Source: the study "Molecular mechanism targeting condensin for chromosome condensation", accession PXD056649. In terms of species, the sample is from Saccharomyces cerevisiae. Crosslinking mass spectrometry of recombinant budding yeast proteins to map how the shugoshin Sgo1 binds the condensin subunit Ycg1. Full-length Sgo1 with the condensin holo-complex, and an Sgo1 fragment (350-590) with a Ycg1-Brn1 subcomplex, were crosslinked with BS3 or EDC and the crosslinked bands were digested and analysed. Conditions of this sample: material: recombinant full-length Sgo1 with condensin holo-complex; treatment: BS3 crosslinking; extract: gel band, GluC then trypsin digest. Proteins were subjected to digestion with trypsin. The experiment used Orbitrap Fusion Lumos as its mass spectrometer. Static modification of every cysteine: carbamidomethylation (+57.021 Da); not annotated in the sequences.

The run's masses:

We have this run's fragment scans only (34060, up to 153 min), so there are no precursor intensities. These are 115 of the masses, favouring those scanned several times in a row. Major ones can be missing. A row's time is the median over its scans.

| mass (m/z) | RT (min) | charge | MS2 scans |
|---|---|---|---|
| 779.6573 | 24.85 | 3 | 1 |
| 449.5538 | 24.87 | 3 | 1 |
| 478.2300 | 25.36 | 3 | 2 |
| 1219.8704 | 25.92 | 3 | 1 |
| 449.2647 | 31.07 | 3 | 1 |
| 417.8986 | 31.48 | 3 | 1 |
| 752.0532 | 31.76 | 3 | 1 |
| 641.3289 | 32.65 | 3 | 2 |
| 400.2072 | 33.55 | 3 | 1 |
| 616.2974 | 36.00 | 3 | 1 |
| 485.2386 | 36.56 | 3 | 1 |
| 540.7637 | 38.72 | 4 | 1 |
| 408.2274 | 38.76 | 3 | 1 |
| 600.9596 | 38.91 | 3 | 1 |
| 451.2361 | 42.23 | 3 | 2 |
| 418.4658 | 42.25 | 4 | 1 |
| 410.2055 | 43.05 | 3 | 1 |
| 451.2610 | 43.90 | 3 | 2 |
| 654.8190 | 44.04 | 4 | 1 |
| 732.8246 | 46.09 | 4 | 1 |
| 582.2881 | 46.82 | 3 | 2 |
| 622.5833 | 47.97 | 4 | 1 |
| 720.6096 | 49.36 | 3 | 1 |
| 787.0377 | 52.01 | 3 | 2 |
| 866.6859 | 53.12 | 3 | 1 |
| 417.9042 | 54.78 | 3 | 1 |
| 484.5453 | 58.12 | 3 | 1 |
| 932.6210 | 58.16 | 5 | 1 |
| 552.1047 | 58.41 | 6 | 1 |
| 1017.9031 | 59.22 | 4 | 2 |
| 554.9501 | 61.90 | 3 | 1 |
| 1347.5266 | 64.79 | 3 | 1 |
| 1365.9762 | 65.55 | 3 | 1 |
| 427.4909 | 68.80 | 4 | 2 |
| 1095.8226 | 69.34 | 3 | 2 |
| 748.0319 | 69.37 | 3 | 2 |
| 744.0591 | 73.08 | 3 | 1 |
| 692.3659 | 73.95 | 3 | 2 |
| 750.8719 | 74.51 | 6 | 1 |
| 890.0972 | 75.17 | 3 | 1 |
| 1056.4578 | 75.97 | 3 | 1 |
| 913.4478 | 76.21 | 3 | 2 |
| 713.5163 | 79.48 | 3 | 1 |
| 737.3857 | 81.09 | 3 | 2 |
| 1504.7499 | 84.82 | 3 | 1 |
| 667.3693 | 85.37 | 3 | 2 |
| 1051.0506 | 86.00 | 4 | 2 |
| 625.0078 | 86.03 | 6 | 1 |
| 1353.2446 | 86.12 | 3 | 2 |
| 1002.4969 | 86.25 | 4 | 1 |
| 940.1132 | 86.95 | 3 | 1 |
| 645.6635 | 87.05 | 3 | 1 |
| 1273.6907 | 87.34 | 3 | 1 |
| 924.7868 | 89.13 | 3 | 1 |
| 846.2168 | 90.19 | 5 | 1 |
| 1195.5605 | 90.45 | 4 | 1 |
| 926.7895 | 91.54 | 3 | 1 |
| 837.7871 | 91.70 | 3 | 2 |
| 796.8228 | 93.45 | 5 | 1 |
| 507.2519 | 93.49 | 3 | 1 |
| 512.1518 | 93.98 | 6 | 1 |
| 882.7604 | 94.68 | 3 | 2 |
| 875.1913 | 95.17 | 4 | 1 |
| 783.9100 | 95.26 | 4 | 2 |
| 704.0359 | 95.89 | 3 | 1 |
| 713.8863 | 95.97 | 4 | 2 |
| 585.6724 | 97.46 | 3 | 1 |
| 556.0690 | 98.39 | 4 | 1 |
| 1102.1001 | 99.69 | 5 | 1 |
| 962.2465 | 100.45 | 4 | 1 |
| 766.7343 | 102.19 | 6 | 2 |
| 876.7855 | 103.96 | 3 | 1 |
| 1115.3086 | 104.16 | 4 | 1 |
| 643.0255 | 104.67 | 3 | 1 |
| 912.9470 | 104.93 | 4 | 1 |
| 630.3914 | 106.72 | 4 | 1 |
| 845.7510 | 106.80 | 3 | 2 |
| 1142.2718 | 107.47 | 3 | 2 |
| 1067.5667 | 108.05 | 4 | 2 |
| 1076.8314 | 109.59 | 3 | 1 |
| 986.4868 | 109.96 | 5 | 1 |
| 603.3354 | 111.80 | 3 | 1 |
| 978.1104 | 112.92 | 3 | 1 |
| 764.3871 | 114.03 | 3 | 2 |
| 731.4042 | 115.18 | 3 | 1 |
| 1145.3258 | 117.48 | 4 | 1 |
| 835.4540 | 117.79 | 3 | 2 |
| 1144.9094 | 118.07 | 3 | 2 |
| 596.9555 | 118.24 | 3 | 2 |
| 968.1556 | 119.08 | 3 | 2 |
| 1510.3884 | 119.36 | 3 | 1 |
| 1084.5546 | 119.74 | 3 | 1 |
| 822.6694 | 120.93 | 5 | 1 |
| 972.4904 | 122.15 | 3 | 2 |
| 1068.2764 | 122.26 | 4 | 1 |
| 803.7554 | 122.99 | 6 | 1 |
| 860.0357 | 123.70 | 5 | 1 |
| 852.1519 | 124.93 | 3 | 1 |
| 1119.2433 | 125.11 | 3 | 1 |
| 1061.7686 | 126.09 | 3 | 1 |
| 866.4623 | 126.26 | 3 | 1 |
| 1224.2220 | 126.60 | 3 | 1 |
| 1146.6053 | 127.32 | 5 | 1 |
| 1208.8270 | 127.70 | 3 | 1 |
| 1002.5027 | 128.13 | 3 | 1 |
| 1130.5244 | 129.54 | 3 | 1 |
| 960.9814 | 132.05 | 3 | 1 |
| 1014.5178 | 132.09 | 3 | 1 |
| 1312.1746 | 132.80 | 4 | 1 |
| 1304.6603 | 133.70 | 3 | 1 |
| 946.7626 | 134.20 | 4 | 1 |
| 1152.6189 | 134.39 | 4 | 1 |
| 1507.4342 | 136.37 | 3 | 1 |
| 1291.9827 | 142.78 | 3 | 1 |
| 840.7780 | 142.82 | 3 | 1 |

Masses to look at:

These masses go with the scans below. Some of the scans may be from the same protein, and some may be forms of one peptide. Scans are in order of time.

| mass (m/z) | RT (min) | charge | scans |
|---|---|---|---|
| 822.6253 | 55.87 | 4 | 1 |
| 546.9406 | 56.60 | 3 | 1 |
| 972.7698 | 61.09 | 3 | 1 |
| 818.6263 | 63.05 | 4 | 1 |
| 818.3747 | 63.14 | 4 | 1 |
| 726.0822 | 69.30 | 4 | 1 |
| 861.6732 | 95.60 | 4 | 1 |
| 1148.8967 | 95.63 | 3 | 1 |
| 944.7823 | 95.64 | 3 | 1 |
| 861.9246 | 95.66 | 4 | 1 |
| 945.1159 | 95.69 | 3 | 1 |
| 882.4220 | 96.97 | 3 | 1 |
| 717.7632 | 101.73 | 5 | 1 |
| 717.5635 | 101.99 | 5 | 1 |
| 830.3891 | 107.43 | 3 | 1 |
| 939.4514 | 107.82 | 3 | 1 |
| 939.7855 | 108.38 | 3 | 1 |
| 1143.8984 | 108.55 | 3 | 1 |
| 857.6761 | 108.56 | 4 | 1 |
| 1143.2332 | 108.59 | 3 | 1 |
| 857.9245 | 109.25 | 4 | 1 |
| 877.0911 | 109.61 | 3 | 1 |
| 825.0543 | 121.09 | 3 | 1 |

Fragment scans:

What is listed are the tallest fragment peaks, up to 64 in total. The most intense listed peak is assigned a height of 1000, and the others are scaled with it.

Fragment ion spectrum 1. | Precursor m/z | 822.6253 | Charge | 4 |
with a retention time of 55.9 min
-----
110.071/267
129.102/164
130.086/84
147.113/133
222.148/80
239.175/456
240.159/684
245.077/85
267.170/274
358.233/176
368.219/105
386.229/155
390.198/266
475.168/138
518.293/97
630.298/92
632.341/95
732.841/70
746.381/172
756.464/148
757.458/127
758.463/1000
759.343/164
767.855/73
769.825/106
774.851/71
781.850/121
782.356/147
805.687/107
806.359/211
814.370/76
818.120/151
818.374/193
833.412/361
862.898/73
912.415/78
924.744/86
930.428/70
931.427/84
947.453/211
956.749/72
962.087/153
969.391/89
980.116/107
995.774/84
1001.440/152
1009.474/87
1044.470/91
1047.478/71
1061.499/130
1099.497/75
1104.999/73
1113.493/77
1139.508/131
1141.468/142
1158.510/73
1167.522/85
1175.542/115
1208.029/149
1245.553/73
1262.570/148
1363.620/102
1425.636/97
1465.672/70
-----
Annotated peaks: y1 (147.11), y3 (390.20), y4 (518.29), y5 (632.34), y6 (746.38), y7 (833.41), y8 (947.45), y9 (1061.50), y10 (1175.54), y11 (1262.57), y12 (1363.62), b20++ (1113.49), y1-H2O (129.10), y1-NH3 (130.09), y8-NH3 (930.43), y9-NH3 (1044.47), y10-NH3 (1158.51), y11-NH3 (1245.55), y14-H2O++ (782.36), precursor-NH3++++ (818.12), internal-TEDE (475.17), imm(H) (110.07), precursor-NH3++++ iso1 (818.37), y8-NH3 iso1 (931.43)
Rank 1: GEKTEDEIHEDTAHLM[+15.9949]ATSNNNSNNKNEK as its M+1 isotope
Conf.: 90%
Also possible: none close
From: a variant or close relative of Shugoshin (SGO1, Q08490)

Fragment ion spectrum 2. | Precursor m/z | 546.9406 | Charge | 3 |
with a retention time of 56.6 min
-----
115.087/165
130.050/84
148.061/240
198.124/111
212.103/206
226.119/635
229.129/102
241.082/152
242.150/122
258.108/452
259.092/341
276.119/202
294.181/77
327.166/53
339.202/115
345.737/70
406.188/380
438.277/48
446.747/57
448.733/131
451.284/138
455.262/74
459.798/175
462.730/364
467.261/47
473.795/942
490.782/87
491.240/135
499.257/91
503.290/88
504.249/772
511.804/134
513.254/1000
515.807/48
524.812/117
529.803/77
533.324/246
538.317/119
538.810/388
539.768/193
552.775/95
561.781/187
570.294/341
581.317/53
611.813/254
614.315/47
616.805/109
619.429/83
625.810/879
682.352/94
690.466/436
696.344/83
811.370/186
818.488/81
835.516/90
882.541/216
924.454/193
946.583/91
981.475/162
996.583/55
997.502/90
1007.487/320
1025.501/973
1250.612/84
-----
Annotated peaks: y1 (148.06), y2 (276.12), y5 (614.32), b5 (581.32), b6 (696.34), b7 (811.37), b7++ (406.19), b8 (924.45), b8++ (462.73), b9 (1025.50), b9++ (513.25), b10++ (561.78), b11 (1250.61), b11++ (625.81), b12++ (682.35), y1-H2O (130.05), y2-H2O (258.11), y2-NH3 (259.09), b9-H2O (1007.49), b9-H2O++ (504.25), b10-H2O++ (552.78), b11-H2O++ (616.81), a9 (997.50), internal-PQ-CO (198.12), internal-PQ (226.12), internal-QI (242.15), internal-TPQ (327.17), internal-PQI (339.20), internal-PQIQ (467.26)
Rank 1: RTVSHDDLTPQIQE
Conf.: 99%
Also possible: none close
From: Shugoshin (SGO1, Q08490)

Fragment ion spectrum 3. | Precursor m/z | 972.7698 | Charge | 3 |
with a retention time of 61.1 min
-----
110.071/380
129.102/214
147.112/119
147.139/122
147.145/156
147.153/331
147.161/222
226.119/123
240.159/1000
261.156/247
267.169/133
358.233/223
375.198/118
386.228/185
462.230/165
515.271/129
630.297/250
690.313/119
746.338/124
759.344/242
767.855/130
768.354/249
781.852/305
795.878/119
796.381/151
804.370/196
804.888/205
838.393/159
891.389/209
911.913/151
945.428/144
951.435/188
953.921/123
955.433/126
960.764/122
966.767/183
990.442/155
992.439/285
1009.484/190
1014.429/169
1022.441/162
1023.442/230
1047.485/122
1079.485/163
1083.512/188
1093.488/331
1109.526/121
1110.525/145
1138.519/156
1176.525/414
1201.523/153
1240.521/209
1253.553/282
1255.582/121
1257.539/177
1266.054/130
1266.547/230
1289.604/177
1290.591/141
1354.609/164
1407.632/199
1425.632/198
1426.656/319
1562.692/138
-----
Annotated peaks: y1 (147.11), y2 (261.16), y3 (375.20), y4 (462.23), y6 (690.31), y8 (891.39), y9 (992.44), y1-H2O (129.10), b9-NH3 (1022.44), imm(H) (110.07), b9-NH3 iso1 (1023.44)
Rank 1: GEKTEDEIHEDTAHLM[+15.9949]ATSNNNSNNK as its M+1 isotope
Conf.: 90%
Also possible: none close
From: a variant or close relative of Shugoshin (SGO1, Q08490)

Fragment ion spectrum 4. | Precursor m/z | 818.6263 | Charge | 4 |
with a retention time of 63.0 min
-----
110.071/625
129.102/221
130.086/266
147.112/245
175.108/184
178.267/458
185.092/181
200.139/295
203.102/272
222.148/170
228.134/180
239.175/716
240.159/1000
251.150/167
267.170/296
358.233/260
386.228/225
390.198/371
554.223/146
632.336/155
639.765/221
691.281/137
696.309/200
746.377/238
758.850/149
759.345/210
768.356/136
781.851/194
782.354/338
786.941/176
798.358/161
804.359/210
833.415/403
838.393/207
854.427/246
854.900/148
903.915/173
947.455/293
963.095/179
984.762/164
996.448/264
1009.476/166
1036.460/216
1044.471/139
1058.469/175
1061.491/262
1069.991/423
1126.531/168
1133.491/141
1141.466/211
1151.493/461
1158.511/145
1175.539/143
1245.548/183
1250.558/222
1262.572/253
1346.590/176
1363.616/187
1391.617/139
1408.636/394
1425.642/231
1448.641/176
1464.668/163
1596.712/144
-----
Annotated peaks: y1 (147.11), y3 (390.20), y5 (632.34), y6 (746.38), y7 (833.42), y8 (947.46), y9 (1061.49), y10 (1175.54), y11 (1262.57), y12 (1363.62), y1-H2O (129.10), y1-NH3 (130.09), y9-NH3 (1044.47), y10-NH3 (1158.51), y11-NH3 (1245.55), y12-NH3 (1346.59), b10-NH3 (1151.49), imm(H) (110.07)
Rank 1: GEKTEDEIHEDTAHLMATSNNNSNNKNEK as its M+1 isotope
Conf.: 90%
Also possible: none close
From: a variant or close relative of Shugoshin (SGO1, Q08490)

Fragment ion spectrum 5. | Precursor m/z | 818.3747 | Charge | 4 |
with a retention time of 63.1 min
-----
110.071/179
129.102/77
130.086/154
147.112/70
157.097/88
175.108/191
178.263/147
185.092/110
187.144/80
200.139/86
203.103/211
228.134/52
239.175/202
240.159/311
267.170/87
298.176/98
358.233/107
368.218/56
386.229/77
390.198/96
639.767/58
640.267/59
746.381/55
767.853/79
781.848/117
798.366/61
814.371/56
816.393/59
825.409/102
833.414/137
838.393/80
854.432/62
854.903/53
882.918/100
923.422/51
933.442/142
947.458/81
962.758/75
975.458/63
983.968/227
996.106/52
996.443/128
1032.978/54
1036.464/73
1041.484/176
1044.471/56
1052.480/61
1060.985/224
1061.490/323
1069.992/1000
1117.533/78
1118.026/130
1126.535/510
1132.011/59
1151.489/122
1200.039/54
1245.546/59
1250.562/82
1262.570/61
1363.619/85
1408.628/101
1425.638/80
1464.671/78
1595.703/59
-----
Annotated peaks: y1 (147.11), y3 (390.20), y6 (746.38), y7 (833.41), y8 (947.46), y9 (1061.49), y11 (1262.57), y12 (1363.62), y1-H2O (129.10), y1-NH3 (130.09), y7-NH3 (816.39), y9-NH3 (1044.47), y11-NH3 (1245.55), b10-NH3 (1151.49), b18-NH3++ (996.44), imm(H) (110.07)
Rank 1: GEKTEDEIHEDTAHLMATSNNNSNNKNEK
Conf.: 90%
Also possible: none close
From: a variant or close relative of Shugoshin (SGO1, Q08490)

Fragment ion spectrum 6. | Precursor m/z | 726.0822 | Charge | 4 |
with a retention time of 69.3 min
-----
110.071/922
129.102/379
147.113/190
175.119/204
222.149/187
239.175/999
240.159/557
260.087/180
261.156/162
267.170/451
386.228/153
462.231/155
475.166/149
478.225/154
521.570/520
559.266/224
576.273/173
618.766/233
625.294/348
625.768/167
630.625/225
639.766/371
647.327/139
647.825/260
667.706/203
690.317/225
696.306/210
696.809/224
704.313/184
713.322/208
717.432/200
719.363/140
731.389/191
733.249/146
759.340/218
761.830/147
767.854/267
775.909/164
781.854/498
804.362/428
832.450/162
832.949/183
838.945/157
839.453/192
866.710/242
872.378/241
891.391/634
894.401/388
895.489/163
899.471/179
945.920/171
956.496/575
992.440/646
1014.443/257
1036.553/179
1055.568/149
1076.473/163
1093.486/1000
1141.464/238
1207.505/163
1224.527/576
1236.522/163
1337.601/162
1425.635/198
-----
Annotated peaks: y1 (147.11), y2 (261.16), y4 (462.23), y5 (576.27), y6 (690.32), y7 (804.36), y8 (891.39), y9 (992.44), y1-H2O (129.10), b17-NH3++ (945.92), internal-TEDE (475.17), imm(H) (110.07)
Rank 1: GEKTEDEIHEDTAHLMATSNNNSNNK as its M+2 isotope
Conf.: 90%
Also possible: none close
From: a variant or close relative of Shugoshin (SGO1, Q08490)

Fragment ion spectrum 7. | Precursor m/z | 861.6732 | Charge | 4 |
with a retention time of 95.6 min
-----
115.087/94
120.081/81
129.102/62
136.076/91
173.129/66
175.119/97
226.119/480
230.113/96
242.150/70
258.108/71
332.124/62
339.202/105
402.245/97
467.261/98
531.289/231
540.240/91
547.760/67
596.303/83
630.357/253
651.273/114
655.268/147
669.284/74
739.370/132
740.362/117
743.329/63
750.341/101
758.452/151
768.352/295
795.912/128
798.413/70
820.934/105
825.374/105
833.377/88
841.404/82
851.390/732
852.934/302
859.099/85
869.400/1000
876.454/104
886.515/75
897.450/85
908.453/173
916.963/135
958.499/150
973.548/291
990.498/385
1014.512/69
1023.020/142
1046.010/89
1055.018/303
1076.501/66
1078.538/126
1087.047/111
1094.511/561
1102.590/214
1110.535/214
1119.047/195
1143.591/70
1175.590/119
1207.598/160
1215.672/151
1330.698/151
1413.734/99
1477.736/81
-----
Annotated peaks: y1 (175.12), y3 (402.25), y4 (531.29), y5 (630.36), y6 (758.45), y7 (886.52), y8 (973.55), y9 (1102.59), y10 (1215.67), y11 (1330.70), y12 (1477.74), y12++ (739.37), y13++ (795.91), y14++ (852.93), y15++ (916.96), y16++ (990.50), y17++ (1055.02), y18++ (1119.05), y19++ (1175.59), y21+++ (859.10), b5 (540.24), b6 (655.27), b7 (768.35), b8 (869.40), b10 (1094.51), b10++ (547.76), b11 (1207.60), y12-CH4SO (1413.73), y14-CH4SO++ (820.93), y15-NH3++ (908.45), y16-CH4SO++ (958.50), y17-CH4SO++ (1023.02), y17-H2O++ (1046.01), y18-CH4SO++ (1087.05), y18-NH3++ (1110.54), y19-CH4SO++ (1143.59), b7-H2O (750.34), b8-H2O (851.39), b10-H2O (1076.50), a2 (173.13), a7 (740.36), a8 (841.40), internal-PQ (226.12), internal-QE-CO (230.11), internal-QI (242.15), internal-QE (258.11), internal-PQI (339.20), internal-PQIQ (467.26), internal-PQIQE (596.30), imm(F) (120.08)
Rank 1: TVSHDDLTPQIQEFQNLM[+15.9949]DLESQKVENIR
Conf.: 99%
Also possible: none close
From: Shugoshin (SGO1, Q08490)

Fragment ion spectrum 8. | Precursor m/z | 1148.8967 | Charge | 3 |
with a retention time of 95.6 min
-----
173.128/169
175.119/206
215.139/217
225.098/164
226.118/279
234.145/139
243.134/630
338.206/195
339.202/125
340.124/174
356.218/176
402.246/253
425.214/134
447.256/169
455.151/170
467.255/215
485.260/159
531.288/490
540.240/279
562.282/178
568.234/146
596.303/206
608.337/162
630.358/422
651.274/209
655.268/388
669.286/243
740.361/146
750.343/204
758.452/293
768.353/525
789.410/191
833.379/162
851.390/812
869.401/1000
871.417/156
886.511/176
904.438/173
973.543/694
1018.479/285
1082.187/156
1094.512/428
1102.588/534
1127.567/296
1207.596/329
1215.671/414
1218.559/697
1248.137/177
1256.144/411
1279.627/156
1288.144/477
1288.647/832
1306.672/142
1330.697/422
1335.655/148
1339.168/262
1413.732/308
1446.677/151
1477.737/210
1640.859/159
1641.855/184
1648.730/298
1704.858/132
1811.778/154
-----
Annotated peaks: y1 (175.12), y3 (402.25), y4 (531.29), y5 (630.36), y6 (758.45), y7 (886.51), y8 (973.54), y9 (1102.59), y10 (1215.67), y10++ (608.34), y11 (1330.70), y12 (1477.74), y14 (1704.86), y21++ (1288.14), b4 (425.21), b5 (540.24), b6 (655.27), b7 (768.35), b8 (869.40), b10 (1094.51), b11 (1207.60), b12 (1335.66), y12-CH4SO (1413.73), y14-CH4SO (1640.86), y21-CH4SO++ (1256.14), y21-NH3++ (1279.63), b7-H2O (750.34), b8-H2O (851.39), b13-H2O (1446.68), a2 (173.13), a7 (740.36), internal-LT (215.14), internal-SH (225.10), internal-PQ (226.12), internal-LE (243.13), internal-PQI (339.20), internal-SHD (340.12), internal-SHDD (455.15), internal-PQIQE (596.30), y21++ iso1 (1288.65), y14-CH4SO iso1 (1641.86)
Rank 1: TVSHDDLTPQIQEFQNLM[+15.9949]DLESQKVENIR as its M+1 isotope
Conf.: 98%
Also possible: none close
From: Shugoshin (SGO1, Q08490)

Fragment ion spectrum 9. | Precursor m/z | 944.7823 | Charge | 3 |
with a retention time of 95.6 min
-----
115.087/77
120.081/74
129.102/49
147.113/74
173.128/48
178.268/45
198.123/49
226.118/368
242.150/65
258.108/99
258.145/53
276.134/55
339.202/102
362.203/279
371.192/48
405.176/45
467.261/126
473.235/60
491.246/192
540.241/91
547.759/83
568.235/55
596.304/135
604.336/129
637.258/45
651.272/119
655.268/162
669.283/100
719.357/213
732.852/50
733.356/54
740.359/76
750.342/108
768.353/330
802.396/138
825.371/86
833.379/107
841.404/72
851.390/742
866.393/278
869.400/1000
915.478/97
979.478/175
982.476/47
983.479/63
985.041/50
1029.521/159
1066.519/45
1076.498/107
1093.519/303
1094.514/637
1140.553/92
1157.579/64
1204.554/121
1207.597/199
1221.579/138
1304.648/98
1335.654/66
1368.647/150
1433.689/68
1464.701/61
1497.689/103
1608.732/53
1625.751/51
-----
Relative to scan 7, the neutral mass is about 611.34 Da lighter. Recurring here: scan 7's b5, b6, b7, b8, b10, b10++ and b11. Moved by the same mass: that scan's y6 to 147.11 (y1 here), y8 to 362.20 (y3 here), y9 to 491.25 (y4 here), y10 to 604.34 (y5 here), y11 to 719.36 (y6 here).
Annotated peaks: y1 (147.11), y3 (362.20), y4 (491.25), y5 (604.34), y6 (719.36), y7 (866.39), y8 (979.48), y9 (1093.52), y10 (1221.58), y11 (1368.65), y12 (1497.69), y13 (1625.75), y16++ (982.48), b5 (540.24), b6 (655.27), b7 (768.35), b8 (869.40), b10 (1094.51), b10++ (547.76), b11 (1207.60), b12 (1335.65), b13 (1464.70), b13++ (732.85), y1-H2O (129.10), y2-NH3 (258.15), y4-H2O (473.24), y7-CH4SO (802.40), y8-CH4SO (915.48), y9-CH4SO (1029.52), y10-CH4SO (1157.58), y11-CH4SO (1304.65), y12-CH4SO (1433.69), y13-NH3 (1608.73), b6-H2O (637.26), b7-H2O (750.34), b8-H2O (851.39), b10-H2O (1076.50), a2 (173.13), a7 (740.36), a8 (841.40), a10 (1066.52), internal-PQ-CO (198.12), internal-PQ (226.12), internal-QI (242.15), internal-QE (258.11), internal-FQ (276.13), internal-PQI (339.20), internal-IQE (371.19), internal-QEF (405.18), internal-PQIQ (467.26), internal-PQIQE (596.30), imm(F) (120.08), b13++ iso1 (733.36)
Rank 1: TVSHDDLTPQIQEFQNLM[+15.9949]DLESQK
Conf.: 99%
Also possible: none close
From: Shugoshin (SGO1, Q08490)

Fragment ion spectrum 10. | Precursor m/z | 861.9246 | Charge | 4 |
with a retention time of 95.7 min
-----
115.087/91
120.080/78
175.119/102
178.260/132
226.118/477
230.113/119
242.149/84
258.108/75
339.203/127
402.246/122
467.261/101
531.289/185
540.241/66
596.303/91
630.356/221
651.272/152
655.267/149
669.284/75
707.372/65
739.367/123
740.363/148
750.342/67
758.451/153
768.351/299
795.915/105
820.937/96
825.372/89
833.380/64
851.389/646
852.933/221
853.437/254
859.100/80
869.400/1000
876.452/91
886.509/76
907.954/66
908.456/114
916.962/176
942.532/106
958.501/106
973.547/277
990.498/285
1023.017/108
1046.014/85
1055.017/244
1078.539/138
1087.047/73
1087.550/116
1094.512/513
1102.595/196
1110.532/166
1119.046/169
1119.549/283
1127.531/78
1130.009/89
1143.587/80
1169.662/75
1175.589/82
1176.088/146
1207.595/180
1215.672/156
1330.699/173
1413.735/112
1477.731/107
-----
Annotated peaks: y1 (175.12), y3 (402.25), y4 (531.29), y5 (630.36), y6 (758.45), y7 (886.51), y8 (973.55), y9 (1102.60), y10 (1215.67), y11 (1330.70), y12 (1477.73), y12++ (739.37), y13++ (795.92), y14++ (852.93), y15++ (916.96), y16++ (990.50), y17++ (1055.02), y18++ (1119.05), y19++ (1175.59), y21+++ (859.10), b5 (540.24), b6 (655.27), b7 (768.35), b8 (869.40), b10 (1094.51), b11 (1207.60), y12-CH4SO (1413.74), y12-CH4SO++ (707.37), y14-CH4SO++ (820.94), y15-H2O++ (907.95), y15-NH3++ (908.46), y16-CH4SO++ (958.50), y17-CH4SO++ (1023.02), y17-H2O++ (1046.01), y18-CH4SO++ (1087.05), y18-NH3++ (1110.53), y19-CH4SO++ (1143.59), b7-H2O (750.34), b8-H2O (851.39), internal-PQ (226.12), internal-QE-CO (230.11), internal-QI (242.15), internal-QE (258.11), internal-PQI (339.20), internal-PQIQ (467.26), internal-PQIQE (596.30), imm(F) (120.08), y14++ iso1 (853.44), y18-CH4SO++ iso1 (1087.55), y18++ iso1 (1119.55), y19++ iso1 (1176.09)
Rank 1: TVSHDDLTPQIQEFQNLM[+15.9949]DLESQKVENIR as its M+1 isotope
Conf.: 99%
Also possible: none close
From: Shugoshin (SGO1, Q08490)

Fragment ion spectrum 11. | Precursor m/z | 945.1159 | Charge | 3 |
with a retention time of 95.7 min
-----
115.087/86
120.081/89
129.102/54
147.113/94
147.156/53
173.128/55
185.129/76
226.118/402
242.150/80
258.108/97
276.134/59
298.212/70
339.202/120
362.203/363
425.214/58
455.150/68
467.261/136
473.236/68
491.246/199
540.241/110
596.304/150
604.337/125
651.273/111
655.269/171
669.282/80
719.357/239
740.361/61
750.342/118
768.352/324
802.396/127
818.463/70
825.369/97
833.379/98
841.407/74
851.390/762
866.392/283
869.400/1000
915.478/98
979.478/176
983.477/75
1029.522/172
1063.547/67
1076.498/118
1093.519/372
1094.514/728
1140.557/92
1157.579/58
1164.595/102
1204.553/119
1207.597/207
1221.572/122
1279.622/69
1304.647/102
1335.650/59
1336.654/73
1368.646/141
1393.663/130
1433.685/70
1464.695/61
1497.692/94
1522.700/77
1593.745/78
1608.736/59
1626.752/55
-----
Annotated peaks: y1 (147.11), y3 (362.20), y4 (491.25), y6 (719.36), y7 (866.39), y8 (979.48), y9 (1093.52), y10 (1221.57), y11 (1368.65), y12 (1497.69), b4 (425.21), b5 (540.24), b6 (655.27), b7 (768.35), b8 (869.40), b10 (1094.51), b11 (1207.60), b12 (1335.65), b13 (1464.70), y1-H2O (129.10), y4-H2O (473.24), y7-CH4SO (802.40), y8-CH4SO (915.48), y9-CH4SO (1029.52), y10-CH4SO (1157.58), y11-CH4SO (1304.65), y12-CH4SO (1433.69), b7-H2O (750.34), b8-H2O (851.39), b10-H2O (1076.50), b14-H2O (1593.75), a2 (173.13), a7 (740.36), a8 (841.41), internal-PQ (226.12), internal-QI (242.15), internal-QE (258.11), internal-FQ (276.13), internal-PQI (339.20), internal-SHDD (455.15), internal-PQIQ (467.26), internal-PQIQE (596.30), imm(F) (120.08), b12 iso1 (1336.65)
Rank 1: TVSHDDLTPQIQEFQNLM[+15.9949]DLESQK as its M+1 isotope
Conf.: 99%
Also possible: none close
From: Shugoshin (SGO1, Q08490)

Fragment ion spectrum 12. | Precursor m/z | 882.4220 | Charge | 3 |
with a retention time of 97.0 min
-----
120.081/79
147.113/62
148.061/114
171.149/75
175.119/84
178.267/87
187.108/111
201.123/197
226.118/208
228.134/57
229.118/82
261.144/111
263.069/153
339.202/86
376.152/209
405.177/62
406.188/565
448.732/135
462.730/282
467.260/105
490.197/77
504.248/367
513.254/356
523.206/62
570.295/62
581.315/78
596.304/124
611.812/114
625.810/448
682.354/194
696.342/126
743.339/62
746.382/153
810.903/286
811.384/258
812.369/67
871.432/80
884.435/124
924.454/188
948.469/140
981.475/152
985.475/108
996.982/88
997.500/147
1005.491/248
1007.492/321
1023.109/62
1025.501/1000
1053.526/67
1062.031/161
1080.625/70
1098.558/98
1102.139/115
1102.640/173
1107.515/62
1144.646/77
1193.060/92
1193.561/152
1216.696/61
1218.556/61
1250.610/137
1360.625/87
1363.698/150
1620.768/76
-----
Against scan 2, the neutral mass is about 1006.44 Da heavier. The peaks in common include that scan's b8, b8++, b9, b9++, b11, b11++, b12++ and y1.
Annotated peaks: y1 (148.06), y2 (261.14), y4 (523.21), b5 (581.32), b6 (696.34), b7++ (406.19), b8 (924.45), b8++ (462.73), b9 (1025.50), b9++ (513.25), b11 (1250.61), b11++ (625.81), b12 (1363.70), b12++ (682.35), b13++ (746.38), b14++ (810.90), b15++ (884.44), b16++ (948.47), b17++ (1005.49), b18++ (1062.03), b20++ (1193.06), y10-CH4SO (1218.56), b9-H2O (1007.49), b9-H2O++ (504.25), b17-NH3++ (996.98), b18-NH3++ (1053.53), a9 (997.50), internal-VS (187.11), internal-TV (201.12), internal-PQ (226.12), internal-NL (228.13), internal-DL (229.12), internal-M[+15.9949]D (263.07), internal-PQI (339.20), internal-LM[+15.9949]D (376.15), internal-QEF (405.18), internal-PQIQ (467.26), internal-NLM[+15.9949]D (490.20), internal-PQIQE (596.30), imm(F) (120.08), b20++ iso1 (1193.56)
Rank 1: RTVSHDDLTPQIQEFQNLM[+15.9949]DLE
Conf.: 99%
Also possible: none close
From: Shugoshin (SGO1, Q08490)

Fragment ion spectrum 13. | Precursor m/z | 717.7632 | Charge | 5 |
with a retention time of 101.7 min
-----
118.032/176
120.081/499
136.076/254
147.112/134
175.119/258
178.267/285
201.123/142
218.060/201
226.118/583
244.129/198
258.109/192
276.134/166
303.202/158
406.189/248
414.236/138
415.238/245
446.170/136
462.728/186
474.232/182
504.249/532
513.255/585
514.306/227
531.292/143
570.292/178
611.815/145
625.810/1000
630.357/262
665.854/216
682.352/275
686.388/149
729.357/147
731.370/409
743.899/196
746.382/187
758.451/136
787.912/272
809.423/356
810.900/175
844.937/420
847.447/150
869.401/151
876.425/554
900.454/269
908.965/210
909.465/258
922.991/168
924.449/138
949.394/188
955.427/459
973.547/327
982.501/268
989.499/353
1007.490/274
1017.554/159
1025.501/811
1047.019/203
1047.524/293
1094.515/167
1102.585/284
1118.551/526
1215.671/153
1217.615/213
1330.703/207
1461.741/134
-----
Annotated peaks: y1 (175.12), y4 (531.29), y5 (630.36), y6 (758.45), y8 (973.55), y9 (1102.59), y10 (1215.67), y11 (1330.70), y11++ (665.85), y12 (1461.74), y12++ (731.37), y13++ (787.91), y14++ (844.94), y15++ (908.97), y16++ (982.50), y17++ (1047.02), y26+++ (1047.52), b7++ (406.19), b8 (924.45), b8++ (462.73), b9 (1025.50), b9++ (513.26), b11++ (625.81), b12++ (682.35), b13++ (746.38), b14++ (810.90), y15-NH3++ (900.45), b9-H2O (1007.49), b9-H2O++ (504.25), b19-H2O++ (1118.55), internal-TV (201.12), internal-PQ (226.12), internal-QE (258.11), internal-FQ (276.13), imm(F) (120.08), y15++ iso1 (909.47)
Rank 1: RTVSHDDLTPQIQEFQNLMDLESQKVENIR as its M+1 isotope
Conf.: 99%
Also possible: none close
From: Shugoshin (SGO1, Q08490)

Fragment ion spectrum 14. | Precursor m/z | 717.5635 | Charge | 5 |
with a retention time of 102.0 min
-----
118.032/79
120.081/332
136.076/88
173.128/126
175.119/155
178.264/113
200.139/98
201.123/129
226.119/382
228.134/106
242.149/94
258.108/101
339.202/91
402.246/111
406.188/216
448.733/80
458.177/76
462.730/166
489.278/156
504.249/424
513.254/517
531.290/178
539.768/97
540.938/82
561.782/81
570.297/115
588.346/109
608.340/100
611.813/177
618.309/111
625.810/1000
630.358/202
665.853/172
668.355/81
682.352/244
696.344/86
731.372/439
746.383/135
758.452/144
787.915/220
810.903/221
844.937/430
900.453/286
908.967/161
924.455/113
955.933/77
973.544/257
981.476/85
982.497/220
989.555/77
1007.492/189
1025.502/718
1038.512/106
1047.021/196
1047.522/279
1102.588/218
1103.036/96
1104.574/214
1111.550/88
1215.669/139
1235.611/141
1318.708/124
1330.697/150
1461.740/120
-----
Relative to scan 2, this peptide measures about 1944.98 Da heavier. Recurring here: scan 2's b7++, b8, b8++, b9, b9++, b10++, b11++ and b12++.
Annotated peaks: y1 (175.12), y3 (402.25), y4 (531.29), y5 (630.36), y6 (758.45), y8 (973.54), y9 (1102.59), y10 (1215.67), y10++ (608.34), y11 (1330.70), y11++ (665.85), y12 (1461.74), y12++ (731.37), y13++ (787.92), y14++ (844.94), y15++ (908.97), y16++ (982.50), y17++ (1047.02), y26+++ (1047.52), b6 (696.34), b7++ (406.19), b8 (924.46), b8++ (462.73), b9 (1025.50), b9++ (513.25), b10++ (561.78), b11++ (625.81), b12++ (682.35), b13++ (746.38), b14++ (810.90), b14+++ (540.94), y15-NH3++ (900.45), y17-NH3++ (1038.51), b9-H2O (1007.49), b9-H2O++ (504.25), internal-TV-CO (173.13), internal-NL-CO (200.14), internal-TV (201.12), internal-PQ (226.12), internal-NL (228.13), internal-QI (242.15), internal-QE (258.11), internal-PQI (339.20), imm(F) (120.08)
Rank 1: RTVSHDDLTPQIQEFQNLMDLESQKVENIR
Conf.: 99%
Also possible: none close
From: Shugoshin (SGO1, Q08490)

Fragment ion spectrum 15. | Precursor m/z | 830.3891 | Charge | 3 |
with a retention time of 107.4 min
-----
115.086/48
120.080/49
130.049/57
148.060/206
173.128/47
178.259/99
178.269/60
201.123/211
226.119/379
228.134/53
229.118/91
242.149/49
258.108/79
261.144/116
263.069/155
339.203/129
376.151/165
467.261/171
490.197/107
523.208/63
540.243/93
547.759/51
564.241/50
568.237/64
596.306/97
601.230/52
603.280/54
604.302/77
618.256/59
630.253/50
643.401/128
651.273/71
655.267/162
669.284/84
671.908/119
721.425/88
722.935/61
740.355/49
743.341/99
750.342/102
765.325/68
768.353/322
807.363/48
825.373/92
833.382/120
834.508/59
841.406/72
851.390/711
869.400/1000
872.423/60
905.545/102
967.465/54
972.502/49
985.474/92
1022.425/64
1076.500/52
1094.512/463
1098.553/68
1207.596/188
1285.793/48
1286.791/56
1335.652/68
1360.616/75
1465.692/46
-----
Against scan 12, this peptide measures about 156.10 Da lighter. The peaks in common include scan 12's y1, y2 and y4. Moved by the same mass, divided by the ion's charge: that scan's b6 to 540.24 (b5 here), b8 to 768.35 (b7 here), b9 to 869.40 (b8 here), b11 to 1094.51 (b10 here), b11++ to 547.76 (b10++ here).
Annotated peaks: y1 (148.06), y2 (261.14), y4 (523.21), b2 (201.12), b5 (540.24), b6 (655.27), b7 (768.35), b8 (869.40), b10 (1094.51), b10++ (547.76), b11 (1207.60), b11++ (604.30), b12 (1335.65), y1-H2O (130.05), b8-H2O (851.39), b10-H2O (1076.50), a2 (173.13), a7 (740.36), a8 (841.41), internal-PQ (226.12), internal-NL (228.13), internal-DL (229.12), internal-QI (242.15), internal-QE (258.11), internal-M[+15.9949]D (263.07), internal-PQI (339.20), internal-LM[+15.9949]D (376.15), internal-PQIQ (467.26), internal-NLM[+15.9949]D (490.20), internal-PQIQE (596.31), imm(F) (120.08)
Rank 1: TVSHDDLTPQIQEFQNLM[+15.9949]DLE
Conf.: 99%
Also possible: none close
From: Shugoshin (SGO1, Q08490)

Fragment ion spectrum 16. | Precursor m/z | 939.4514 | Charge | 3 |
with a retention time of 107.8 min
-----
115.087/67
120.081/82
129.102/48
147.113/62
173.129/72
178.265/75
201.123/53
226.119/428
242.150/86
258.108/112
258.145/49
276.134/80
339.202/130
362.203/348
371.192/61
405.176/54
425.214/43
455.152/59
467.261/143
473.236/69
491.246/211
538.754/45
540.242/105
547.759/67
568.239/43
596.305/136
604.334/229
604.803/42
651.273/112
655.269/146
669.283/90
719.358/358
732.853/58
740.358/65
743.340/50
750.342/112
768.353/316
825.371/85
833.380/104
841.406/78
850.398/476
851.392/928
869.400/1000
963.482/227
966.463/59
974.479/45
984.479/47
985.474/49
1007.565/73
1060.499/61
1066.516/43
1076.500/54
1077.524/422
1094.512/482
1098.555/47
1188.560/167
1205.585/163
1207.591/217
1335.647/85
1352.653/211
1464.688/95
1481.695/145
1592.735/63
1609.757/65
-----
Compared with scan 9, the neutral mass is about 15.99 Da lighter. Recurring here: scan 9's b12, b13, b13++, y1, y3, y4, y5 and y6. Shifted by that mass: that scan's y7 to 850.40, y8 to 963.48, y9 to 1077.52, y10 to 1205.59, y11 to 1352.65.
Annotated peaks: y1 (147.11), y3 (362.20), y4 (491.25), y5 (604.33), y6 (719.36), y7 (850.40), y8 (963.48), y9 (1077.52), y10 (1205.59), y11 (1352.65), y12 (1481.70), y13 (1609.76), y16++ (974.48), b2 (201.12), b4 (425.21), b5 (540.24), b6 (655.27), b7 (768.35), b8 (869.40), b10 (1094.51), b10++ (547.76), b11 (1207.59), b12 (1335.65), b13 (1464.69), b13++ (732.85), y1-H2O (129.10), y2-NH3 (258.15), y4-H2O (473.24), y9-NH3 (1060.50), y10-NH3 (1188.56), y13-NH3 (1592.74), b7-H2O (750.34), b8-H2O (851.39), b10-H2O (1076.50), b10-H2O++ (538.75), a2 (173.13), a7 (740.36), a8 (841.41), a10 (1066.52), internal-PQ (226.12), internal-QI (242.15), internal-QE (258.11), internal-FQ (276.13), internal-PQI (339.20), internal-IQE (371.19), internal-QEF (405.18), internal-SHDD (455.15), internal-PQIQ (467.26), internal-PQIQE (596.31), imm(F) (120.08)
Rank 1: TVSHDDLTPQIQEFQNLMDLESQK
Conf.: 99%
Also possible: none close
From: Shugoshin (SGO1, Q08490)

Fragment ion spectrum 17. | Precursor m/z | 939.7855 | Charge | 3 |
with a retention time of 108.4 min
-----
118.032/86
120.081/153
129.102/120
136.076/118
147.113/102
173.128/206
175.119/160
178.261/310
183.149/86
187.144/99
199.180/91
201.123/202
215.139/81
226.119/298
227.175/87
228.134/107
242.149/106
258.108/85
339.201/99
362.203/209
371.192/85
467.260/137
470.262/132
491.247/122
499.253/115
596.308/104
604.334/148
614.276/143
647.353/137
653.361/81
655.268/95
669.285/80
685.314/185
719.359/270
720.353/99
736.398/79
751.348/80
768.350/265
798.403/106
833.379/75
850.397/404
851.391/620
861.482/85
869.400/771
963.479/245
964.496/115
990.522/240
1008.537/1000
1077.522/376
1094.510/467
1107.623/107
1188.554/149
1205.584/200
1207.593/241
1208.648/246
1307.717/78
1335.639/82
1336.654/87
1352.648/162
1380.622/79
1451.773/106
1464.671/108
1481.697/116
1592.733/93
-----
Annotated peaks: y1 (147.11), y3 (362.20), y4 (491.25), y5 (604.33), y6 (719.36), y7 (850.40), y8 (963.48), y9 (1077.52), y10 (1205.58), y11 (1352.65), y12 (1481.70), b2 (201.12), b6 (655.27), b7 (768.35), b8 (869.40), b10 (1094.51), b11 (1207.59), b12 (1335.64), y1-H2O (129.10), y7-NH3 (833.38), y10-NH3 (1188.55), y13-NH3 (1592.73), b8-H2O (851.39), a2 (173.13), internal-LT-CO (187.14), internal-LT (215.14), internal-PQ (226.12), internal-NL (228.13), internal-QI (242.15), internal-QE (258.11), internal-PQI (339.20), internal-IQE (371.19), internal-PQIQ (467.26), internal-QIQE (499.25), imm(F) (120.08)
Rank 1: TVSHDDLTPQIQEFQNLMDLESQK as its M+1 isotope
Conf.: 99%
Also possible: none close
From: Shugoshin (SGO1, Q08490)

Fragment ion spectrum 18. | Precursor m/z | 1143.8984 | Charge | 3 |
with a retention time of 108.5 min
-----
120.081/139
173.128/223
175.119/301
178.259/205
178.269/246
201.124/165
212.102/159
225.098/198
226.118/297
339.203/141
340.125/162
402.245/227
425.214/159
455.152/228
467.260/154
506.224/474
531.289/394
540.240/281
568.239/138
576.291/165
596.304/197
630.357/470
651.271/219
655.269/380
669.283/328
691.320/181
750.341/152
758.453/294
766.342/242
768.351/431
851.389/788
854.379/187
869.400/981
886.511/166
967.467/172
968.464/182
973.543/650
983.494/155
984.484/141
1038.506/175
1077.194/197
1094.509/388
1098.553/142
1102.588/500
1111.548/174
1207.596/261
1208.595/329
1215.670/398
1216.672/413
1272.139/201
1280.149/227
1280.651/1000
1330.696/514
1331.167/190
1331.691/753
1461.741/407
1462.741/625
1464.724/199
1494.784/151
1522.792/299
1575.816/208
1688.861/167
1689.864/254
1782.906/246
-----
Annotated peaks: y1 (175.12), y3 (402.25), y4 (531.29), y5 (630.36), y6 (758.45), y7 (886.51), y8 (973.54), y9 (1102.59), y10 (1215.67), y11 (1330.70), y12 (1461.74), y14 (1688.86), y18++ (1111.55), y21++ (1280.65), y22++ (1331.17), b2 (201.12), b4 (425.21), b5 (540.24), b6 (655.27), b7 (768.35), b8 (869.40), b10 (1094.51), b11 (1207.60), y17-H2O++ (1038.51), b7-H2O (750.34), b8-H2O (851.39), a2 (173.13), internal-SH (225.10), internal-PQ (226.12), internal-PQI (339.20), internal-SHD (340.13), internal-SHDD (455.15), internal-PQIQ (467.26), internal-PQIQE (596.30), imm(F) (120.08), b11 iso1 (1208.60), y10 iso1 (1216.67), y11 iso1 (1331.69), y12 iso1 (1462.74), y14 iso1 (1689.86)
Rank 1: TVSHDDLTPQIQEFQ[+0.9840]NLMDLESQKVENIR as its M+1 isotope
Conf.: 30%
Also possible: TVSHDDLTPQIQEFQNLMDLESQKVENIR as its M+2 isotope (prob. 25%); TVSHDDLTPQIQ[+0.9840]EFQNLMDLESQKVENIR as its M+1 isotope (prob. 20%); TVSHDDLTPQIQEFQN[+0.9840]LMDLESQKVENIR as its M+1 isotope (prob. 15%)
The extra dalton could be deamidation or an isotope peak.
From: Shugoshin (SGO1, Q08490)

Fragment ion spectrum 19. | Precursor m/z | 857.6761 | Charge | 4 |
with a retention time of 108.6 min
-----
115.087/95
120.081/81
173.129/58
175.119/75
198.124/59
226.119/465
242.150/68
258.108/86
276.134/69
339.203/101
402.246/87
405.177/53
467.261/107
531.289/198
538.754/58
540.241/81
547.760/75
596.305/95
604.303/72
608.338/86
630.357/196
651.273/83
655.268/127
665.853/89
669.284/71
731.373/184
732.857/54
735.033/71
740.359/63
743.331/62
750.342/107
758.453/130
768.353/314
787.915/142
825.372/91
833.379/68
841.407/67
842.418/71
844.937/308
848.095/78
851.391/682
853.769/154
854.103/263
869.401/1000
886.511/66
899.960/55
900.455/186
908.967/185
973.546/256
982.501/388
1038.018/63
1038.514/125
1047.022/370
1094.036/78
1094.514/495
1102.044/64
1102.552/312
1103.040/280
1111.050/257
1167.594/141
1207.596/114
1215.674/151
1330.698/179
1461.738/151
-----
Against scan 7, the neutral mass is about 15.99 Da lighter. Shared peaks include scan 7's y3, y4, y5, y6, y7, y8, y10 and y11. Moved by the same mass, divided by the ion's charge: scan 7's y12 to 1461.74, y12++ to 731.37, y13++ to 787.92, y14++ to 844.94, y15++ to 908.97.
Annotated peaks: y1 (175.12), y3 (402.25), y4 (531.29), y5 (630.36), y6 (758.45), y7 (886.51), y8 (973.55), y10 (1215.67), y10++ (608.34), y11 (1330.70), y11++ (665.85), y12 (1461.74), y12++ (731.37), y13++ (787.92), y14++ (844.94), y15++ (908.97), y16++ (982.50), y17++ (1047.02), y18++ (1111.05), y19++ (1167.59), y21+++ (853.77), b5 (540.24), b6 (655.27), b7 (768.35), b8 (869.40), b10 (1094.51), b10++ (547.76), b11 (1207.60), b11++ (604.30), b13++ (732.86), y15-H2O++ (899.96), y15-NH3++ (900.46), y17-H2O++ (1038.02), y17-NH3++ (1038.51), y18-H2O++ (1102.04), b7-H2O (750.34), b8-H2O (851.39), b10-H2O++ (538.75), a2 (173.13), a7 (740.36), a8 (841.41), internal-PQ-CO (198.12), internal-PQ (226.12), internal-QI (242.15), internal-QE (258.11), internal-FQ (276.13), internal-PQI (339.20), internal-QEF (405.18), internal-PQIQ (467.26), internal-PQIQE (596.31), imm(F) (120.08), y21+++ iso1 (854.10)
Rank 1: TVSHDDLTPQIQEFQNLMDLESQKVENIR
Conf.: 99%
Also possible: none close
From: Shugoshin (SGO1, Q08490)

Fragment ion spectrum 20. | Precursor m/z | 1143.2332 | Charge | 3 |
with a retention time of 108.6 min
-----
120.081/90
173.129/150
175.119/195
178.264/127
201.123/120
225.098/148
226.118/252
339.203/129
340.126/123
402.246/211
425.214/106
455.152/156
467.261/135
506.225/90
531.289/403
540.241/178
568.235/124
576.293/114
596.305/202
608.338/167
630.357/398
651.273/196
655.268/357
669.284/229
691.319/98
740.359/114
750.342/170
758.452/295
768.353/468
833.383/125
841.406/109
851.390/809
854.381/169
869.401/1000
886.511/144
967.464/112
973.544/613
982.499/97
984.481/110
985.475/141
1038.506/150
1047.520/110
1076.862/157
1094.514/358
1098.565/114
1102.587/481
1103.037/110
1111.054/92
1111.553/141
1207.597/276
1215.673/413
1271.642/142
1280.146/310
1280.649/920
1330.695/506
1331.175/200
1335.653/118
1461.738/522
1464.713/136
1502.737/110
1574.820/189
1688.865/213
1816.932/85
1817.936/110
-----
The same neutral mass as scan 19, at another charge and at about the same time. The peaks in common include that scan's y7, y8, y10, y10++, y11, y12, y16++ and y18++.
Annotated peaks: y1 (175.12), y3 (402.25), y4 (531.29), y5 (630.36), y6 (758.45), y7 (886.51), y8 (973.54), y9 (1102.59), y10 (1215.67), y10++ (608.34), y11 (1330.70), y12 (1461.74), y13 (1574.82), y14 (1688.87), y15 (1816.93), y16++ (982.50), y18++ (1111.05), y21++ (1280.15), y26+++ (1047.52), b2 (201.12), b4 (425.21), b5 (540.24), b6 (655.27), b7 (768.35), b8 (869.40), b10 (1094.51), b11 (1207.60), b12 (1335.65), y17-NH3++ (1038.51), y21-NH3++ (1271.64), b7-H2O (750.34), b8-H2O (851.39), a2 (173.13), a7 (740.36), a8 (841.41), internal-SH (225.10), internal-PQ (226.12), internal-PQI (339.20), internal-SHD (340.13), internal-SHDD (455.15), internal-PQIQ (467.26), internal-PQIQE (596.31), imm(F) (120.08), y18++ iso1 (1111.55), y21++ iso1 (1280.65), y15 iso1 (1817.94)
Rank 1: TVSHDDLTPQIQEFQNLMDLESQKVENIR
Conf.: 99%
Also possible: none close
From: Shugoshin (SGO1, Q08490)

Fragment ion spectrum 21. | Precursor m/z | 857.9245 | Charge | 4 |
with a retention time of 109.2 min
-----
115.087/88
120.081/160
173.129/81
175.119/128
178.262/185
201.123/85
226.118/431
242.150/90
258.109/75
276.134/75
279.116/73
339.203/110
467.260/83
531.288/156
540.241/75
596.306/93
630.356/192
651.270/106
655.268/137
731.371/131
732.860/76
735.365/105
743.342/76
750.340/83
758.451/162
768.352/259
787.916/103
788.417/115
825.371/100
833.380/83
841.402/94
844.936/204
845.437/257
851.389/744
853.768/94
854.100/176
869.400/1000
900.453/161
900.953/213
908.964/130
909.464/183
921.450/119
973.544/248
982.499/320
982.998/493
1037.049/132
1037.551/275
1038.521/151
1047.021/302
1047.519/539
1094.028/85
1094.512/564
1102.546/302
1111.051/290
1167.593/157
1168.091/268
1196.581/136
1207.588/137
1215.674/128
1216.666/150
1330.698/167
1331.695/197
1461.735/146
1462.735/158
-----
Annotated peaks: y1 (175.12), y4 (531.29), y5 (630.36), y6 (758.45), y8 (973.54), y10 (1215.67), y11 (1330.70), y12 (1461.74), y12++ (731.37), y13++ (787.92), y14++ (844.94), y15++ (908.96), y16++ (982.50), y17++ (1047.02), y18++ (1111.05), y19++ (1167.59), y21+++ (853.77), b2 (201.12), b5 (540.24), b6 (655.27), b7 (768.35), b8 (869.40), b10 (1094.51), b11 (1207.59), y15-NH3++ (900.45), y18-NH3++ (1102.55), b7-H2O (750.34), b8-H2O (851.39), a2 (173.13), a8 (841.40), internal-PQ (226.12), internal-QI (242.15), internal-QE (258.11), internal-FQ (276.13), internal-PQI (339.20), internal-PQIQ (467.26), internal-PQIQE (596.31), imm(F) (120.08), y13++ iso1 (788.42), y14++ iso1 (845.44), y21+++ iso1 (854.10), y15-NH3++ iso1 (900.95), y15++ iso1 (909.46), y16++ iso1 (983.00), y17++ iso1 (1047.52), y19++ iso1 (1168.09), y11 iso1 (1331.70), y12 iso1 (1462.74)
Rank 1: TVSHDDLTPQIQEFQNLMDLESQKVENIR as its M+1 isotope
Conf.: 99%
Also possible: none close
From: Shugoshin (SGO1, Q08490)

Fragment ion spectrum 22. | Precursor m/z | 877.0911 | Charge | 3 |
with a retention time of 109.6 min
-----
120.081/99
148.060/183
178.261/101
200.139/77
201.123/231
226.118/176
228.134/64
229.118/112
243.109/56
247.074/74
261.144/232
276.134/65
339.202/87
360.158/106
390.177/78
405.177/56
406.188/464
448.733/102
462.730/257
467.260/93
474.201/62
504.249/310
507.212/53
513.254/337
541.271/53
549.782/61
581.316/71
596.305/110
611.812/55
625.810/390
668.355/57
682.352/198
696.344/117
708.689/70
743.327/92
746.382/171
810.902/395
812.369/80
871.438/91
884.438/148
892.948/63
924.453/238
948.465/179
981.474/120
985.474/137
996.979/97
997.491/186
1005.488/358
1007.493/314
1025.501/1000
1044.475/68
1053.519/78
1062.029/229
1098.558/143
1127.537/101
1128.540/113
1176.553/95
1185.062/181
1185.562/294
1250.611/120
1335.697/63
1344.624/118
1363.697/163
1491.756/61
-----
Against scan 12, this peptide measures about 15.99 Da lighter. Recurring here: that scan's b13++, b14++, b15++, b16++, b17++, b18++, y1 and y2. Moved by the same mass, divided by the ion's charge: that scan's b20++ to 1185.06, y4 to 507.21.
Annotated peaks: y1 (148.06), y2 (261.14), y4 (507.21), b5 (581.32), b6 (696.34), b7++ (406.19), b8 (924.45), b8++ (462.73), b9 (1025.50), b9++ (513.25), b11 (1250.61), b11++ (625.81), b12 (1363.70), b12++ (682.35), b13 (1491.76), b13++ (746.38), b14++ (810.90), b15++ (884.44), b16++ (948.47), b17++ (1005.49), b18++ (1062.03), b20++ (1185.06), b9-H2O (1007.49), b9-H2O++ (504.25), b17-NH3++ (996.98), b18-NH3++ (1053.52), b20-NH3++ (1176.55), a12 (1335.70), internal-NL-CO (200.14), internal-TV (201.12), internal-PQ (226.12), internal-NL (228.13), internal-DL (229.12), internal-QN (243.11), internal-MD (247.07), internal-FQ (276.13), internal-PQI (339.20), internal-LMD (360.16), internal-FQN (390.18), internal-QEF (405.18), internal-PQIQ (467.26), internal-NLMD (474.20), internal-PQIQE (596.31), imm(F) (120.08), b20++ iso1 (1185.56)
Rank 1: RTVSHDDLTPQIQEFQNLMDLE
Conf.: 99%
Also possible: none close
From: Shugoshin (SGO1, Q08490)

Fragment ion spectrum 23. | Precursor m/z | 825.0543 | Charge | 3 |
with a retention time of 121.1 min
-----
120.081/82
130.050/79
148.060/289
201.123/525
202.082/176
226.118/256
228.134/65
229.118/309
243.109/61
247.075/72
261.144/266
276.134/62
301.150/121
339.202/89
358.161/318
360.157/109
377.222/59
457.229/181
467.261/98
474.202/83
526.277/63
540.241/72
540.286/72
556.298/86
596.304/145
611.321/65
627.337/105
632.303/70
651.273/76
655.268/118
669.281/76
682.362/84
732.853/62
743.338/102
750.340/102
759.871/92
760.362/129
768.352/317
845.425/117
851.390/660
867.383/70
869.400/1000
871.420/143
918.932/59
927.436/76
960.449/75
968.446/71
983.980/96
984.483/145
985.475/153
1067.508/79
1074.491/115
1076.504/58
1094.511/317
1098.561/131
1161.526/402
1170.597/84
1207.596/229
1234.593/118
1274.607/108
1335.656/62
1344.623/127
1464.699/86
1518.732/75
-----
Against scan 15, the neutral mass is about 16.00 Da lighter. The peaks in common include that scan's b6, b7, b8, b10, b11, b12, y1 and y2.
Annotated peaks: y1 (148.06), y2 (261.14), b2 (201.12), b5 (540.24), b6 (655.27), b7 (768.35), b8 (869.40), b10 (1094.51), b11 (1207.60), b12 (1335.66), b13 (1464.70), b13++ (732.85), b16++ (927.44), b17++ (983.98), y1-H2O (130.05), y3-H2O (358.16), b7-H2O (750.34), b8-H2O (851.39), b10-H2O (1076.50), b16-NH3++ (918.93), internal-PQ (226.12), internal-NL (228.13), internal-DL (229.12), internal-QN (243.11), internal-MD (247.08), internal-FQ (276.13), internal-PQI (339.20), internal-LMD (360.16), internal-PQIQ (467.26), internal-NLMD (474.20), internal-PQIQE (596.30), imm(F) (120.08), b17++ iso1 (984.48)
Rank 1: TVSHDDLTPQIQEFQNLMDLE
Conf.: 99%
Also possible: none close
From: Shugoshin (SGO1, Q08490)

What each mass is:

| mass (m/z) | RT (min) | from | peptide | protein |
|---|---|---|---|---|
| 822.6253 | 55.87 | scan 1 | GEKTEDEIHEDTAHLM[+15.9949]ATSNNNSNNKNEK as its M+1 isotope | a variant or close relative of SGO1 |
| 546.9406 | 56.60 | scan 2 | RTVSHDDLTPQIQE | SGO1 |
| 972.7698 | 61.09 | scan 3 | GEKTEDEIHEDTAHLM[+15.9949]ATSNNNSNNK as its M+1 isotope | a variant or close relative of SGO1 |
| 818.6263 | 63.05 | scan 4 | GEKTEDEIHEDTAHLMATSNNNSNNKNEK as its M+1 isotope | a variant or close relative of SGO1 |
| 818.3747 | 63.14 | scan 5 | GEKTEDEIHEDTAHLMATSNNNSNNKNEK | a variant or close relative of SGO1 |
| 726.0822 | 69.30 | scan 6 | GEKTEDEIHEDTAHLMATSNNNSNNK as its M+2 isotope | a variant or close relative of SGO1 |
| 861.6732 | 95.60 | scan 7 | TVSHDDLTPQIQEFQNLM[+15.9949]DLESQKVENIR | SGO1 |
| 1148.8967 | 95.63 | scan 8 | TVSHDDLTPQIQEFQNLM[+15.9949]DLESQKVENIR as its M+1 isotope | SGO1 |
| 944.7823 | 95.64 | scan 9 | TVSHDDLTPQIQEFQNLM[+15.9949]DLESQK | SGO1 |
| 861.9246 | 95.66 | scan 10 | TVSHDDLTPQIQEFQNLM[+15.9949]DLESQKVENIR as its M+1 isotope | SGO1 |
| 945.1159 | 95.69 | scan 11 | TVSHDDLTPQIQEFQNLM[+15.9949]DLESQK as its M+1 isotope | SGO1 |
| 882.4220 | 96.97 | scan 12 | RTVSHDDLTPQIQEFQNLM[+15.9949]DLE | SGO1 |
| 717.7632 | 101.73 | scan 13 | RTVSHDDLTPQIQEFQNLMDLESQKVENIR as its M+1 isotope | SGO1 |
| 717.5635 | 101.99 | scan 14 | RTVSHDDLTPQIQEFQNLMDLESQKVENIR | SGO1 |
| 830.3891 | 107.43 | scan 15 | TVSHDDLTPQIQEFQNLM[+15.9949]DLE | SGO1 |
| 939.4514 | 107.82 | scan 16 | TVSHDDLTPQIQEFQNLMDLESQK | SGO1 |
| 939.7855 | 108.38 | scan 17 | TVSHDDLTPQIQEFQNLMDLESQK as its M+1 isotope | SGO1 |
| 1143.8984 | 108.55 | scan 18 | TVSHDDLTPQIQEFQ[+0.9840]NLMDLESQKVENIR as its M+1 isotope (uncertain) | SGO1 |
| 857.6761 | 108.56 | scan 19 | TVSHDDLTPQIQEFQNLMDLESQKVENIR | SGO1 |
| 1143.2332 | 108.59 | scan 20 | TVSHDDLTPQIQEFQNLMDLESQKVENIR | SGO1 |
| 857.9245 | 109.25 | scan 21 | TVSHDDLTPQIQEFQNLMDLESQKVENIR as its M+1 isotope | SGO1 |
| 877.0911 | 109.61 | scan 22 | RTVSHDDLTPQIQEFQNLMDLE | SGO1 |
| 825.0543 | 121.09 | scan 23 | TVSHDDLTPQIQEFQNLMDLE | SGO1 |

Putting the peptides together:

- Scans 1, 2, 3, 4, 5, 6, 7, 8, 9, 10, 11, 12, 13, 14, 15, 16, 17, 18, 19, 20, 21, 22 and 23: 8 peptides of Shugoshin (SGO1, Q08490) or of its close relatives.